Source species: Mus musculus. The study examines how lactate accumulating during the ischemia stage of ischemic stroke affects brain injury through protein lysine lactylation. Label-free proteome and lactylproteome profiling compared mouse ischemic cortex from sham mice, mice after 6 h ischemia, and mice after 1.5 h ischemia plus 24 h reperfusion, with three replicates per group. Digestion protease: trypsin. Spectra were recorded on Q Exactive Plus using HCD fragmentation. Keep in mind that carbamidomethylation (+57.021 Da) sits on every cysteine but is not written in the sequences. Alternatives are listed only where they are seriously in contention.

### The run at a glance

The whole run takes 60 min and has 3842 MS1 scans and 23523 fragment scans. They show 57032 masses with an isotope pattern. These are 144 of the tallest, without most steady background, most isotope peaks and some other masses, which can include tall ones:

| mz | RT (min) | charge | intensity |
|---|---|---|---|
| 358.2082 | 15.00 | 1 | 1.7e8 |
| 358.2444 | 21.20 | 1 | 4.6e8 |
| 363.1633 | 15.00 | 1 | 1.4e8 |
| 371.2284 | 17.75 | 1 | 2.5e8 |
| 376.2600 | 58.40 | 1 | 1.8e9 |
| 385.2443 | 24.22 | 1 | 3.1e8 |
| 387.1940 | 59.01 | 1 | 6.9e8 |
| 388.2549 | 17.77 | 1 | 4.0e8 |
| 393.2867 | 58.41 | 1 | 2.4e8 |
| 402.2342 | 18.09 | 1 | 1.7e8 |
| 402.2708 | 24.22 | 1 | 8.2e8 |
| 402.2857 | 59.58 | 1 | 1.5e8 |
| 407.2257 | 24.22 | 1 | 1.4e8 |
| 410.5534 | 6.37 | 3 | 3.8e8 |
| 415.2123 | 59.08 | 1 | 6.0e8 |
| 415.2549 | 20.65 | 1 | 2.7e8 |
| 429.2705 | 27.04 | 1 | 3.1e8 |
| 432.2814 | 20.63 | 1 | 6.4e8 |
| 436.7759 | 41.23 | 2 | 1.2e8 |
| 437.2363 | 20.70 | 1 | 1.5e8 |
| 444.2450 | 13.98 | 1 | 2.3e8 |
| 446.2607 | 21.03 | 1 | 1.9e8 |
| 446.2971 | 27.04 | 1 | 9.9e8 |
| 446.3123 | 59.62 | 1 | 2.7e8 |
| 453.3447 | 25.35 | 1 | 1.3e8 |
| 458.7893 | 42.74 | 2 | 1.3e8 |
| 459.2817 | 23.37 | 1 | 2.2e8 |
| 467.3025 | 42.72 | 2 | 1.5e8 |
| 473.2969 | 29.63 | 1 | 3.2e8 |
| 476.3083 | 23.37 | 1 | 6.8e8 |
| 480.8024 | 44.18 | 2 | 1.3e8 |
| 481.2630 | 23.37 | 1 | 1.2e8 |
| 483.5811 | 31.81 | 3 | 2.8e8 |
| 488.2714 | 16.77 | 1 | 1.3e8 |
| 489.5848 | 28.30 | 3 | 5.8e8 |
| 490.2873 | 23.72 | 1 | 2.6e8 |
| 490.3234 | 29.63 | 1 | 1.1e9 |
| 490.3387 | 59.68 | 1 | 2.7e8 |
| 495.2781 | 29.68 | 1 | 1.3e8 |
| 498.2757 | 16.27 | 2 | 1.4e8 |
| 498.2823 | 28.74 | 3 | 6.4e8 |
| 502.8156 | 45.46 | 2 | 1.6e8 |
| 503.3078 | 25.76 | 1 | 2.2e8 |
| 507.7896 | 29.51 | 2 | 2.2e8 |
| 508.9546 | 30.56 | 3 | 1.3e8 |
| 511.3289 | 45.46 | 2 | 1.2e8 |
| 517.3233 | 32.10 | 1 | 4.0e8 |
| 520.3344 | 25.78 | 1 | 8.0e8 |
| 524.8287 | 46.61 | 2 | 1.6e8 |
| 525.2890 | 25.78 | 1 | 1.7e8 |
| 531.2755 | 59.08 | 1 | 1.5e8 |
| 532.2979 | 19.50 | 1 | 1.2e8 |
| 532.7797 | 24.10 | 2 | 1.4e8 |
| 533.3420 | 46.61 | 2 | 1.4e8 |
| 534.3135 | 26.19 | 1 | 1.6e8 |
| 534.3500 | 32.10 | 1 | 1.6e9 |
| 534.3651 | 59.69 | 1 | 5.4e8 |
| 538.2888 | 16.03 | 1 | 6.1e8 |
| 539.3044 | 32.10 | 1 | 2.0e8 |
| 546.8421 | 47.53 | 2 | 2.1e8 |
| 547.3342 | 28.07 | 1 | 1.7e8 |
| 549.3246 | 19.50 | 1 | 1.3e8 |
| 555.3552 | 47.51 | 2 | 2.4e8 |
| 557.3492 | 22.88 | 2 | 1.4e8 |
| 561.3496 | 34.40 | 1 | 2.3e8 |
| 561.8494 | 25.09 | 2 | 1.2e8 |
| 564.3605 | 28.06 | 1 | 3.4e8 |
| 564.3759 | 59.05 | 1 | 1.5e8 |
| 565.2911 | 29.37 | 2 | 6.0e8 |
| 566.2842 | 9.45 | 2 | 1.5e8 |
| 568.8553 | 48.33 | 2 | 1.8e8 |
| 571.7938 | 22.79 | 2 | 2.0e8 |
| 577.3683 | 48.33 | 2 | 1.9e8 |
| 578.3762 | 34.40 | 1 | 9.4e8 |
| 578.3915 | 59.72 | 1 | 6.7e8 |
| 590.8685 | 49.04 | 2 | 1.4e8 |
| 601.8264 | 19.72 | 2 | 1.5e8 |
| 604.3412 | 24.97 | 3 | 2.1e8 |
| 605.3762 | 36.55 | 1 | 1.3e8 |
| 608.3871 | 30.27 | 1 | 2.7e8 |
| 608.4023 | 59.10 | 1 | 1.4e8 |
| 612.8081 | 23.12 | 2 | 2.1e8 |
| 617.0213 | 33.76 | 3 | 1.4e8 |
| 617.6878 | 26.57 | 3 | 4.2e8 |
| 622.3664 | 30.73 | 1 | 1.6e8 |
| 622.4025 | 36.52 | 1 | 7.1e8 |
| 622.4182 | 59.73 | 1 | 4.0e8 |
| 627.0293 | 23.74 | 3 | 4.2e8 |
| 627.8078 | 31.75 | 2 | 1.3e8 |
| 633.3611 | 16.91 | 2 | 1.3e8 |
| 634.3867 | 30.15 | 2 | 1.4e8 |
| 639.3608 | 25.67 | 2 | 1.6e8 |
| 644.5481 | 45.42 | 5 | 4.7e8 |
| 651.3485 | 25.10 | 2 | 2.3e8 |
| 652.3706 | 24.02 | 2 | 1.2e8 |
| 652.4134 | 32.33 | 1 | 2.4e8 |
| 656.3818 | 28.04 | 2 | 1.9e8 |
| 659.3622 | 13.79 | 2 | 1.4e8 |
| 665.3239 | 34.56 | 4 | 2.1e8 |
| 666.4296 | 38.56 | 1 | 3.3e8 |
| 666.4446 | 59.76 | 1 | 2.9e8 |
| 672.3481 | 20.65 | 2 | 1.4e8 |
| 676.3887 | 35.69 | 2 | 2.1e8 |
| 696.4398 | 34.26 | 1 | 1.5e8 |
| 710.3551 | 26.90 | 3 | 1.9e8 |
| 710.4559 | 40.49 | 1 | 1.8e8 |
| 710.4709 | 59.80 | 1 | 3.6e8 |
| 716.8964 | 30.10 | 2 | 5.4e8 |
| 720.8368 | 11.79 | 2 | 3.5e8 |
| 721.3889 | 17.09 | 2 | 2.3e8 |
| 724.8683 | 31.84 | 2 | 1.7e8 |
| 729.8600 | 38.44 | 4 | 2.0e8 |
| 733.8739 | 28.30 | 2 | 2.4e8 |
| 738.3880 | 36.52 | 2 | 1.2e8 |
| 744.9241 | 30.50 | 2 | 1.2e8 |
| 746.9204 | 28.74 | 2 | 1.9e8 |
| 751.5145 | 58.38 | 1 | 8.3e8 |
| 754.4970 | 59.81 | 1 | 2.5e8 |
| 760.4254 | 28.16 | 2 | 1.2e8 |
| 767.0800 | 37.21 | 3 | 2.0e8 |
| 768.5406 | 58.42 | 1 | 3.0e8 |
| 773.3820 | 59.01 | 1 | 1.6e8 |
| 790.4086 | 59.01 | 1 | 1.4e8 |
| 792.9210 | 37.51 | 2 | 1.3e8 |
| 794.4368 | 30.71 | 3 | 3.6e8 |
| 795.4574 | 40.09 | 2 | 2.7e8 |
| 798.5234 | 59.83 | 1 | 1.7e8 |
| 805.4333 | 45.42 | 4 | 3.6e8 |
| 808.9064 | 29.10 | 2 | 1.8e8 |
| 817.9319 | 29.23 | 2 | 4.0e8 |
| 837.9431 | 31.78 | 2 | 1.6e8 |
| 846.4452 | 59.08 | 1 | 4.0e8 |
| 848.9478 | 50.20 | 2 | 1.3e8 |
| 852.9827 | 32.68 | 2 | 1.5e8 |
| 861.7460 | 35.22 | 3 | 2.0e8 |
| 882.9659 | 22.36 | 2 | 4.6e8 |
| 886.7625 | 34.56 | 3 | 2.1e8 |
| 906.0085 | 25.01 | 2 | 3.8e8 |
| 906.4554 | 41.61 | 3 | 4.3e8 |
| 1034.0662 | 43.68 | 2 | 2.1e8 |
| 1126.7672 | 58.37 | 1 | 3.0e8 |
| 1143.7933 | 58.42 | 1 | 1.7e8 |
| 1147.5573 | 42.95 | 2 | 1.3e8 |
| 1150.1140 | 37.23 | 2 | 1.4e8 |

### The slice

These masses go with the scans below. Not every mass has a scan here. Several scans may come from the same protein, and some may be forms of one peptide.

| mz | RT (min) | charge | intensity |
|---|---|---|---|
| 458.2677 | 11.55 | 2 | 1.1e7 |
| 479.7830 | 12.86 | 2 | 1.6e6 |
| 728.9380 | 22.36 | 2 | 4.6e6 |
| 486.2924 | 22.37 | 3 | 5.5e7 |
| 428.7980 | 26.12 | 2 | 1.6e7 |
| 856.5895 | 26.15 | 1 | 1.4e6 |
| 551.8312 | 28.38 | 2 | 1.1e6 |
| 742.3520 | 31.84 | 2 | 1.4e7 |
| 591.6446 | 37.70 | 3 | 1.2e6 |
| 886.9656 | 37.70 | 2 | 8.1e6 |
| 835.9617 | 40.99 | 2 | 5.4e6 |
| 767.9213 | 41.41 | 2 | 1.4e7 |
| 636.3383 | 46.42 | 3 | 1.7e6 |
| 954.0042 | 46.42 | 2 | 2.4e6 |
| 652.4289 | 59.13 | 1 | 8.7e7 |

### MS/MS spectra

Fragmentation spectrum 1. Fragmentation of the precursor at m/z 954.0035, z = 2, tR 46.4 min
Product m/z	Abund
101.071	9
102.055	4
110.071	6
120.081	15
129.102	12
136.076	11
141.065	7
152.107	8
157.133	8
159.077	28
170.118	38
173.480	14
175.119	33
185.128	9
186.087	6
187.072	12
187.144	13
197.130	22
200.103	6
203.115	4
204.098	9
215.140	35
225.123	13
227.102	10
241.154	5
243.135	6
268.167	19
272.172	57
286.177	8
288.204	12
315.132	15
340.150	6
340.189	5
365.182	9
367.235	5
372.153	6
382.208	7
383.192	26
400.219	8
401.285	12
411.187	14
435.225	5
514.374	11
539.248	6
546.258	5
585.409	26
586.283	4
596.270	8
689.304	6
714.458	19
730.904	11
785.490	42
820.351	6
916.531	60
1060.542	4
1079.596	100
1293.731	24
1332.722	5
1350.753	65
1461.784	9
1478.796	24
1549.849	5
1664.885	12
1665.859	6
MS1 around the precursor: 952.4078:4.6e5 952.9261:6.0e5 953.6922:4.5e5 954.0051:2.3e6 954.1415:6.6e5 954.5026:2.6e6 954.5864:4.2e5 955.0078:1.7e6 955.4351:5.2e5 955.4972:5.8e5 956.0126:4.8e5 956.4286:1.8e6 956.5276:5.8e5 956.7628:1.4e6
ID: EIDAQGK[+86.0368]YMAEALLLR - 90%
Fragment annotation:
175.119 → y1
288.204 → y2
401.285 → y3
514.374 → y4
585.409 → y5
714.458 → y6
785.490 → y7
916.531 → y8
1079.596 → y9
1293.731 → y10
1350.753 → y11
1478.796 → y12
1549.849 → y13
1664.885 → y14
243.135 → b2
1332.722 → y11-H2O
1461.784 → y12-NH3
730.904 → y12-H2O^2
225.123 → b2-H2O
340.150 → b3-H2O
411.187 → b4-H2O
539.248 → b5-H2O
596.270 → b6-H2O
102.055 → a1
215.140 → a2
157.133 → int(AL-CO)
159.077 → int(DA-CO)
185.128 → int(AL)
186.087 → int(QG)
187.072 → int(DA)
200.103 → int(AQ)
315.132 → int(DAQ)
372.153 → int(DAQG)
400.219 → int(QGK[+86.0368])
435.225 → int(GK[+86.0368]Y)
101.071 → immonium Q
136.076 → immonium Y

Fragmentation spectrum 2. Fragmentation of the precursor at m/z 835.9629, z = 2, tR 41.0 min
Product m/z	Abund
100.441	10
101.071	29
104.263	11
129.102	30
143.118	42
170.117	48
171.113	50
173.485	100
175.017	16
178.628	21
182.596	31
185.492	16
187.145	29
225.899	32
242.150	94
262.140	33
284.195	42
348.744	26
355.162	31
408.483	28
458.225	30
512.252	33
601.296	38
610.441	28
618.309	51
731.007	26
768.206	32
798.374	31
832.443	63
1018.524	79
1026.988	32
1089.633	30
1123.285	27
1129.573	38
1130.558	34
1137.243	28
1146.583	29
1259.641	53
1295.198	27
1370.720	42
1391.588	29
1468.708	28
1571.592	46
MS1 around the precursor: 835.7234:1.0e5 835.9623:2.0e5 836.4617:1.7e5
ID: GLLQLQWK[+86.0368]QDLDK - 90%
Fragment annotation:
262.140 → y2
618.309 → y5
832.443 → y6
1018.524 → y7
1146.583 → y8
171.113 → b2
284.195 → b3
129.102 → y1-H2O
143.118 → a2
458.225 → int(K[+86.0368]QD)
101.071 → immonium Q

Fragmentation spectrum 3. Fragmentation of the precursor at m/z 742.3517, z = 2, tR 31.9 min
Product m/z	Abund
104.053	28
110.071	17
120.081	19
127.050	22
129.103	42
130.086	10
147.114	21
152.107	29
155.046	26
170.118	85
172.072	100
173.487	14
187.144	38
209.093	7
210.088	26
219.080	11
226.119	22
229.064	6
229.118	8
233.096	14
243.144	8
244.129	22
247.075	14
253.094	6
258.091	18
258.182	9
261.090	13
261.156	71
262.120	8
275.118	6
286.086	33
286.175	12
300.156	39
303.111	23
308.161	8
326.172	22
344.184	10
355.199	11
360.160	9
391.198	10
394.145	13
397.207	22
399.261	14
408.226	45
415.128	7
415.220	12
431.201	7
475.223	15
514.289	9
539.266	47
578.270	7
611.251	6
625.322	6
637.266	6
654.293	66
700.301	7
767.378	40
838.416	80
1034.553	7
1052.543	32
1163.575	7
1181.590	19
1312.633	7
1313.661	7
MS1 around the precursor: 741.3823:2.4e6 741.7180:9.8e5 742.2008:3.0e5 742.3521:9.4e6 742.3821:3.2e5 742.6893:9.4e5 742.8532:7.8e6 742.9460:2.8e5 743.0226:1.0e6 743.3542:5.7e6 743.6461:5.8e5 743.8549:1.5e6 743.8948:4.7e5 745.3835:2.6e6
ID: GNMEK[+86.0368]AIDMFNK - 90%
Fragment annotation:
147.114 → y1
261.156 → y2
408.226 → y3
539.266 → y4
654.293 → y5
767.378 → y6
838.416 → y7
1052.543 → y8
1181.590 → y9
1312.633 → y10
172.072 → b2
303.111 → b3
129.103 → y1-H2O
130.086 → y1-NH3
243.144 → y2-H2O
244.129 → y2-NH3
391.198 → y3-NH3
637.266 → y5-NH3
1163.575 → y9-H2O
155.046 → b2-NH3
286.086 → b3-NH3
415.128 → b4-NH3
700.301 → b6-NH3
275.118 → a3
219.080 → int(DM-CO)
229.118 → int(ID)
233.096 → int(ME-CO)
247.075 → int(DM)
258.182 → int(K[+86.0368]A-CO)
261.090 → int(ME)
262.120 → int(FN)
286.175 → int(K[+86.0368]A)
300.156 → int(AID)
326.172 → int(EK[+86.0368]-H2O)
344.184 → int(EK[+86.0368])
360.160 → int(IDM)
394.145 → int(DMF)
397.207 → int(EK[+86.0368]A-H2O)
399.261 → int(K[+86.0368]AI)
415.220 → int(EK[+86.0368]A)
475.223 → int(MEK[+86.0368])
514.289 → int(K[+86.0368]AID)
104.053 → immonium M
120.081 → immonium F

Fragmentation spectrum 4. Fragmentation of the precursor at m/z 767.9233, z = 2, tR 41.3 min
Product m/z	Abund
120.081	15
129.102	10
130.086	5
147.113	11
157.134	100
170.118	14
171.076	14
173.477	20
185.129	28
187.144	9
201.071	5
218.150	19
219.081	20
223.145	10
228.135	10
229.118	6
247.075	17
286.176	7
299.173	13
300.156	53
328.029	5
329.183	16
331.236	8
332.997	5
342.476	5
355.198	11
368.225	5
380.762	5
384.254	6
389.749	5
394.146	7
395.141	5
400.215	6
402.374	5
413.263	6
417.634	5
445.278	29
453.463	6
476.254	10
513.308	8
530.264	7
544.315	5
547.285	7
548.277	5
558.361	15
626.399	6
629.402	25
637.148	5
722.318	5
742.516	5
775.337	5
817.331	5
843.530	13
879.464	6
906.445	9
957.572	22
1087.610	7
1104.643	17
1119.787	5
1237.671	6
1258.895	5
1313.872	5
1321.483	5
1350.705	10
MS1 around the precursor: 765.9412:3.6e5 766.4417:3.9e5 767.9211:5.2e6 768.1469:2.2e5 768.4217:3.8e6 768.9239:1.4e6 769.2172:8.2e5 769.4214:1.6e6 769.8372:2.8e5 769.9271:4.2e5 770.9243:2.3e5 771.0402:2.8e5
ID: AIDMFNK[+86.0368]AINLAK - 90%
Fragment annotation:
147.113 → y1
218.150 → y2
331.236 → y3
445.278 → y4
558.361 → y5
629.402 → y6
843.530 → y7
957.572 → y8
1104.643 → y9
1350.705 → y11
185.129 → b2
300.156 → b3
906.445 → b7
129.102 → y1-H2O
130.086 → y1-NH3
1087.610 → y9-NH3
544.315 → y9-NH3^2
157.134 → a2
219.081 → int(DM-CO)
228.135 → int(IN)
229.118 → int(ID)
247.075 → int(DM)
286.176 → int(K[+86.0368]A)
299.173 → int(AIN)
329.183 → int(NK[+86.0368])
394.146 → int(DMF)
476.254 → int(FNK[+86.0368])
513.308 → int(NK[+86.0368]AI)
547.285 → int(FNK[+86.0368]A)
120.081 → immonium F

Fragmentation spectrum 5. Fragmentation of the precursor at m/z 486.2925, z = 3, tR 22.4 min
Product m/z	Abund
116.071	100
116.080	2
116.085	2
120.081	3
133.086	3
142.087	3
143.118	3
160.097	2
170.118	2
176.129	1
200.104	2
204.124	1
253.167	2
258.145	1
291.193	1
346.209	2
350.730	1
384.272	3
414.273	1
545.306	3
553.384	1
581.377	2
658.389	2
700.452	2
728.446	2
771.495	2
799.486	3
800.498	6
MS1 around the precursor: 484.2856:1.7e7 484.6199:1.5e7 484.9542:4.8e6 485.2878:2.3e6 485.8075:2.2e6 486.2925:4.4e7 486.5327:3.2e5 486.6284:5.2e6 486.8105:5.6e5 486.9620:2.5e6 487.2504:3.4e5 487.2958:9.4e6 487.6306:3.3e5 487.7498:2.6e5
ID: LRPK[+86.0368]FALAQAQK - 40%
Fragment annotation:
346.209 → y3
545.306 → y5
658.389 → y6
581.377 → b4
291.193 → b4^2
728.446 → b5
799.486 → b6
258.145 → y2-NH3
253.167 → b2-NH3
553.384 → a4
700.452 → a5
120.081 → immonium F

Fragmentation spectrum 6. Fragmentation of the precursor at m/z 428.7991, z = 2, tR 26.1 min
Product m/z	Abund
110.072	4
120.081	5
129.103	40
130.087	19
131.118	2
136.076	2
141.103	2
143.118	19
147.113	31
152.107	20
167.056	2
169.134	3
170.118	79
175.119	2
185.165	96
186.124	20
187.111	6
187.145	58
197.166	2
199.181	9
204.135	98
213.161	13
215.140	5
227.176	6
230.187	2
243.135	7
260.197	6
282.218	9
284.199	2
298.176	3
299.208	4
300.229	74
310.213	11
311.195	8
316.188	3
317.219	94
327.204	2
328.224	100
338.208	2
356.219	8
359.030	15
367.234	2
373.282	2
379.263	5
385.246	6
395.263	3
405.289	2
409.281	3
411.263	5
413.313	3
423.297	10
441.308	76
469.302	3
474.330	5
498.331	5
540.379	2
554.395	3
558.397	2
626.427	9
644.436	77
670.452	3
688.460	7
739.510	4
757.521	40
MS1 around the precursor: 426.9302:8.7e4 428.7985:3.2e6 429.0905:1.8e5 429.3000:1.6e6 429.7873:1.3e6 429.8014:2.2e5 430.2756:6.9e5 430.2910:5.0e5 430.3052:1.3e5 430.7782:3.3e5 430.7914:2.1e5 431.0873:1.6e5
ID: VLK[+86.0368]LLGK - 90%
Fragment annotation:
147.113 → y1
204.135 → y2
317.219 → y3
644.436 → y5
757.521 → y6
379.263 → y6^2
213.161 → b2
540.379 → b4
129.103 → y1-H2O
130.087 → y1-NH3
186.124 → y2-H2O
187.111 → y2-NH3
299.208 → y3-H2O
409.281 → b3-H2O
185.165 → a2
199.181 → int(LL-CO)
227.176 → int(LL)
284.199 → int(LLG)
300.229 → int(LK[+86.0368]-CO)
328.224 → int(LK[+86.0368])
441.308 → int(LK[+86.0368]L)
498.331 → int(K[+86.0368]LLG)
554.395 → int(LK[+86.0368]LL)

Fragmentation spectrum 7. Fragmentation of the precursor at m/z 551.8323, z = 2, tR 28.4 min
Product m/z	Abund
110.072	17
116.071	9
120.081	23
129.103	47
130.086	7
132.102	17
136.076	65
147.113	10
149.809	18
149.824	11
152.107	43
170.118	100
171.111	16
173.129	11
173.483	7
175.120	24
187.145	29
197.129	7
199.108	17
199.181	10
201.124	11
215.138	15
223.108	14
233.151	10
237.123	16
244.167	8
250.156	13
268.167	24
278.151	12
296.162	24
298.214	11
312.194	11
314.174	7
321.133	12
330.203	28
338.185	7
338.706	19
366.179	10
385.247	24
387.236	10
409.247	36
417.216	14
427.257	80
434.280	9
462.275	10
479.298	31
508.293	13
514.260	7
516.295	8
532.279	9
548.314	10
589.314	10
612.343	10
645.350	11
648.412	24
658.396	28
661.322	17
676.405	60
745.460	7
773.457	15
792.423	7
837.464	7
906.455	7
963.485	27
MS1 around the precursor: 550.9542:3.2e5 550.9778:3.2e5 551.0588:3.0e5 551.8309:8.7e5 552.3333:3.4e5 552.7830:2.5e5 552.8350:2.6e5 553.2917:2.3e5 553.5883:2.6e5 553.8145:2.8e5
ID: KYGLK[+86.0368]PPTL - 90%
Fragment annotation:
132.102 → y1
233.151 → y2
330.203 → y3
427.257 → y4
462.275 → b4
676.405 → b5
338.706 → b5^2
773.457 → b6
387.236 → b6^2
215.138 → y2-H2O
312.194 → y3-H2O
409.247 → y4-H2O
658.396 → b5-H2O
434.280 → a4
648.412 → a5
745.460 → a6
278.151 → int(PPT-H2O)
296.162 → int(PPT)
385.247 → int(GLK[+86.0368])
136.076 → immonium Y

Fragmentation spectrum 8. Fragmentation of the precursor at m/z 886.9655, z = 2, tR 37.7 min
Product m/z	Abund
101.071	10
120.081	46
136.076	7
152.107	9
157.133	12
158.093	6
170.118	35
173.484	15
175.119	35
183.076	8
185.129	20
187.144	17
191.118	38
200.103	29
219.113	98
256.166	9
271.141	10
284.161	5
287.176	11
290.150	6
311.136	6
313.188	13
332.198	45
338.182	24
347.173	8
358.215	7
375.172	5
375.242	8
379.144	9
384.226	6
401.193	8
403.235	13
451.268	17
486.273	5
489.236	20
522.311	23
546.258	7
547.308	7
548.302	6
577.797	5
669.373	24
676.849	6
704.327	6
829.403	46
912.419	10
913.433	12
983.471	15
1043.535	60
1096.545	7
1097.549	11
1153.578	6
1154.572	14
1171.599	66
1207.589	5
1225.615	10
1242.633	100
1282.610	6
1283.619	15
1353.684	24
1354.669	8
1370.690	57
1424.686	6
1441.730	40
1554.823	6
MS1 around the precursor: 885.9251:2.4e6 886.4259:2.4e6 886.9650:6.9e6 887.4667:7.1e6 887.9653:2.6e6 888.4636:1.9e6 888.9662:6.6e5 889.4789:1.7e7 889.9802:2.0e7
ID: FALAQAQK[+86.0368]CFALYR - 90%
Fragment annotation:
175.119 → y1
338.182 → y2
451.268 → y3
669.373 → y5
829.403 → y6
1043.535 → y7
1171.599 → y8
1242.633 → y9
1370.690 → y10
1441.730 → y11
1554.823 → y12
219.113 → b2
332.198 → b3
403.235 → b4
158.093 → y1-NH3
1154.572 → y8-NH3
1225.615 → y9-NH3
191.118 → a2
375.242 → a4
157.133 → int(AL-CO)
185.129 → int(AL)
200.103 → int(AQ)
256.166 → int(ALA)
271.141 → int(AQA)
313.188 → int(LAQ)
347.173 → int(K[+86.0368]C-CO)
375.172 → int(K[+86.0368]C)
379.144 → int(CFA)
384.226 → int(ALAQ)
101.071 → immonium Q
120.081 → immonium F
136.076 → immonium Y

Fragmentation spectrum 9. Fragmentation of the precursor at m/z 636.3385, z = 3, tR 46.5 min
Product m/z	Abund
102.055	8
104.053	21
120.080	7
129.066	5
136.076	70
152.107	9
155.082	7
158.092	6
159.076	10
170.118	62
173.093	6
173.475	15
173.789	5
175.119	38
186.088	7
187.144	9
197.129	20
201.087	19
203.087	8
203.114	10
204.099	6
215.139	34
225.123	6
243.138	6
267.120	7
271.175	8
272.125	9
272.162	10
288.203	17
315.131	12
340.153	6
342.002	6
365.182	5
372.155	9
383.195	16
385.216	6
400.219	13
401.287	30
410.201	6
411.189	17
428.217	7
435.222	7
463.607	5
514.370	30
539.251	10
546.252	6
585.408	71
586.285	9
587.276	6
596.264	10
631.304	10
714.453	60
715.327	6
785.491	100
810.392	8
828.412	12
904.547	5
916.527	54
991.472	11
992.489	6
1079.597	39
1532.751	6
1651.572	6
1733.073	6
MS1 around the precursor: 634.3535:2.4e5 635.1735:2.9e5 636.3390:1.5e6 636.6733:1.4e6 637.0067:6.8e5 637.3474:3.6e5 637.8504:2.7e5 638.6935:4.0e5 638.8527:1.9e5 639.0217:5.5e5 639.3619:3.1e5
Same neutral mass as scan 1, at another charge and at about the same time. The peaks in common include that scan's y2, y3, y4, y5, y6, y7, y8 and y9.
ID: EIDAQGK[+86.0368]YMAEALLLR - 90%
Fragment annotation:
175.119 → y1
288.203 → y2
401.287 → y3
514.370 → y4
585.408 → y5
714.453 → y6
785.491 → y7
916.527 → y8
1079.597 → y9
243.138 → b2
828.412 → b7
991.472 → b8
810.392 → b14^2
158.092 → y1-NH3
271.175 → y2-NH3
225.123 → b2-H2O
340.153 → b3-H2O
411.189 → b4-H2O
539.251 → b5-H2O
596.264 → b6-H2O
102.055 → a1
215.139 → a2
173.093 → int(AE-CO)
186.088 → int(QG)
201.087 → int(AE)
203.087 → int(MA)
272.125 → int(AEA)
272.162 → int(GK[+86.0368])
315.131 → int(DAQ)
400.219 → int(QGK[+86.0368])
435.222 → int(GK[+86.0368]Y)
104.053 → immonium M
136.076 → immonium Y

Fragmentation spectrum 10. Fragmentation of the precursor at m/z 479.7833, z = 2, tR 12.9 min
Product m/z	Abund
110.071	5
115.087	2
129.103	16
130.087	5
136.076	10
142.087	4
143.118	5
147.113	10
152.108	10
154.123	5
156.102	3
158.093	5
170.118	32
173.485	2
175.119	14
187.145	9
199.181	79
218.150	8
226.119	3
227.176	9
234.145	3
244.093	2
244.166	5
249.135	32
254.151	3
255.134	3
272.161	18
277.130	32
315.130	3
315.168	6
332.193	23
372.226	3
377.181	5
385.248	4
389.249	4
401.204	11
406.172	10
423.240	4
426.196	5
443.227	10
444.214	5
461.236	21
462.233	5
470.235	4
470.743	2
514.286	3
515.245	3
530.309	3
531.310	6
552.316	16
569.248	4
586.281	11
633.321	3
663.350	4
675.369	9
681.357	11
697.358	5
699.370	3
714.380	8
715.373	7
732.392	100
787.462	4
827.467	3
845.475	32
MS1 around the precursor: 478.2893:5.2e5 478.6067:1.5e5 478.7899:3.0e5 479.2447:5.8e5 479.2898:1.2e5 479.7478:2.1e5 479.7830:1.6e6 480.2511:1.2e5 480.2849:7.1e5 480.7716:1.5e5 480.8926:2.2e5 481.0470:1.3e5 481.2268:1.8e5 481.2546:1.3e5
ID: LLGK[+86.0368]ENAK - 90%
Fragment annotation:
147.113 → y1
218.150 → y2
332.193 → y3
461.236 → y4
675.369 → y5
732.392 → y6
845.475 → y7
423.240 → y7^2
227.176 → b2
129.103 → y1-H2O
130.087 → y1-NH3
315.168 → y3-NH3
443.227 → y4-H2O
444.214 → y4-NH3
714.380 → y6-H2O
827.467 → y7-H2O
199.181 → a2
244.093 → int(EN)
244.166 → int(GK[+86.0368]-CO)
272.161 → int(GK[+86.0368])
315.130 → int(ENA)
385.248 → int(LGK[+86.0368])
401.204 → int(GK[+86.0368]E)
514.286 → int(LGK[+86.0368]E)
515.245 → int(GK[+86.0368]EN)

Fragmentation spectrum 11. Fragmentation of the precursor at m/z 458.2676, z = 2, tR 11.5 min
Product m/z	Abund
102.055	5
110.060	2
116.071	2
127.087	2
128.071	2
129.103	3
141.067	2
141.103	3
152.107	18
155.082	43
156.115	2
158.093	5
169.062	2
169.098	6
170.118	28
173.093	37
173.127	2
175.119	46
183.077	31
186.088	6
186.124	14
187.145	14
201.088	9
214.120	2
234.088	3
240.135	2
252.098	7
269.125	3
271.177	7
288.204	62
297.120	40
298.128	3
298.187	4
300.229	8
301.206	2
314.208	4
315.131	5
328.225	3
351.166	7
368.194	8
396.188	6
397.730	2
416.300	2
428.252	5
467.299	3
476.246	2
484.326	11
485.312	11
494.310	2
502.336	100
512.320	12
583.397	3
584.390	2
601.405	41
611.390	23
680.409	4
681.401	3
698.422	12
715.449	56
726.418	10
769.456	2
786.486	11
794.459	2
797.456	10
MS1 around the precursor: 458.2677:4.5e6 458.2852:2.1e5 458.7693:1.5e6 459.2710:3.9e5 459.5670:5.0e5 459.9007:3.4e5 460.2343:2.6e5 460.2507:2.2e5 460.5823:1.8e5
ID: EANVK[+86.0368]LR - 90%
Fragment annotation:
175.119 → y1
288.204 → y2
502.336 → y3
601.405 → y4
301.206 → y4^2
715.449 → y5
786.486 → y6
201.088 → b2
315.131 → b3
158.093 → y1-NH3
271.177 → y2-NH3
484.326 → y3-H2O
485.312 → y3-NH3
583.397 → y4-H2O
698.422 → y5-NH3
769.456 → y6-NH3
183.077 → b2-H2O
297.120 → b3-H2O
396.188 → b4-H2O
102.055 → a1
173.093 → a2
186.088 → int(AN)
186.124 → int(NV-CO)
214.120 → int(NV)
300.229 → int(K[+86.0368]L-CO)
314.208 → int(VK[+86.0368])
328.225 → int(K[+86.0368]L)
428.252 → int(NVK[+86.0368])

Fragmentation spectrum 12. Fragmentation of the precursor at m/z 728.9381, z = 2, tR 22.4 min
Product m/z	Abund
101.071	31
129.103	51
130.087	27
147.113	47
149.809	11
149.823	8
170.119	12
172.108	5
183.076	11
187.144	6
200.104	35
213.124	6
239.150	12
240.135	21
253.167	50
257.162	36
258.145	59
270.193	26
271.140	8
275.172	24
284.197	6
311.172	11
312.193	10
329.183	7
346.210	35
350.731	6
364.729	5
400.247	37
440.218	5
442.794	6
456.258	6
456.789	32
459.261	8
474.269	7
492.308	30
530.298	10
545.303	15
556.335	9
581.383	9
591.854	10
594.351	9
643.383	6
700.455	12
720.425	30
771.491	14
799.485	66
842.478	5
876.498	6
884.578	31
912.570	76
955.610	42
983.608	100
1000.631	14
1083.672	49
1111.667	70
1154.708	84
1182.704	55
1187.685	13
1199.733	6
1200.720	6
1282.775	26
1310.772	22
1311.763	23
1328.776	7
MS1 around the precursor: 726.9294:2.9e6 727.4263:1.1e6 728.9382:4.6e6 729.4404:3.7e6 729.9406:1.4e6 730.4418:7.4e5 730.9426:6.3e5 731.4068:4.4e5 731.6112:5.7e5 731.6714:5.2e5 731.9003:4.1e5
ID: LRPK[+86.0368]FALAQAQK - 85%
Fragment annotation:
147.113 → y1
275.172 → y2
346.210 → y3
474.269 → y4
545.303 → y5
876.498 → y8
1187.685 → y10
594.351 → y10^2
270.193 → b2
581.383 → b4
799.485 → b6
400.247 → b6^2
912.570 → b7
456.789 → b7^2
983.608 → b8
492.308 → b8^2
1111.667 → b9
556.335 → b9^2
1182.704 → b10
591.854 → b10^2
1310.772 → b11
129.103 → y1-H2O
130.087 → y1-NH3
257.162 → y2-H2O
258.145 → y2-NH3
329.183 → y3-NH3
456.258 → y4-H2O
253.167 → b2-NH3
771.491 → a6
884.578 → a7
955.610 → a8
1083.672 → a9
1154.708 → a10
1282.775 → a11
720.425 → p-NH3^2
172.108 → int(AQ-CO)
200.104 → int(AQ)
271.140 → int(AQA)
284.197 → int(PK[+86.0368]-CO)
312.193 → int(PK[+86.0368])
459.261 → int(PK[+86.0368]F)
530.298 → int(PK[+86.0368]FA)
643.383 → int(PK[+86.0368]FAL)
101.071 → immonium Q

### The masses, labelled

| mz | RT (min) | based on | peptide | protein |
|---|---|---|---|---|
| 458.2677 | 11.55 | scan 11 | EANVK[+86.0368]LR | Tomm70 |
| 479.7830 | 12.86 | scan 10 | LLGK[+86.0368]ENAK | Tomm70 |
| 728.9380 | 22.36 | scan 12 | LRPK[+86.0368]FALAQAQK | Tomm70 |
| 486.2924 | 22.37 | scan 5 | LRPK[+86.0368]FALAQAQK (only a guess) | Tomm70, if the peptide is right |
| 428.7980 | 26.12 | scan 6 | VLK[+86.0368]LLGK | Tomm70 (or a close relative) |
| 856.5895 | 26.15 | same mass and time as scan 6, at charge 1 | VLK[+86.0368]LLGK | Tomm70 (or a close relative) |
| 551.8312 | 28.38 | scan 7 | KYGLK[+86.0368]PPTL | Tomm70 |
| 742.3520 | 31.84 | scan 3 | GNMEK[+86.0368]AIDMFNK | Tomm70 |
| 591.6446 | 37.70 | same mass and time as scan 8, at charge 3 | FALAQAQK[+86.0368]CFALYR | Tomm70 |
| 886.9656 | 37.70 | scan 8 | FALAQAQK[+86.0368]CFALYR | Tomm70 |
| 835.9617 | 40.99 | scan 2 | GLLQLQWK[+86.0368]QDLDK | Tomm70 |
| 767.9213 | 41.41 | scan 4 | AIDMFNK[+86.0368]AINLAK | Tomm70 |
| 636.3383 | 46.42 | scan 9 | EIDAQGK[+86.0368]YMAEALLLR | Tomm70 |
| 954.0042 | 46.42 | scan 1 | EIDAQGK[+86.0368]YMAEALLLR | Tomm70 |
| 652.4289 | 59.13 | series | likely an ethoxylated polymer, in a series 44.026 Da apart in neutral mass | - |

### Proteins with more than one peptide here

- Scans 1, 2, 3, 4, 6, 7, 8, 9, 10, 11 and 12: 10 peptides of Mitochondrial import receptor subunit TOM70 (Tomm70, Q9CZW5). These scans cover residues 234-244, 323-338, 363-369, 433-450, 520-532, 562-579 and 603-611 of its 611 residues. 1 of the peptides could also come from a close relative. Scan 5 may belong here too.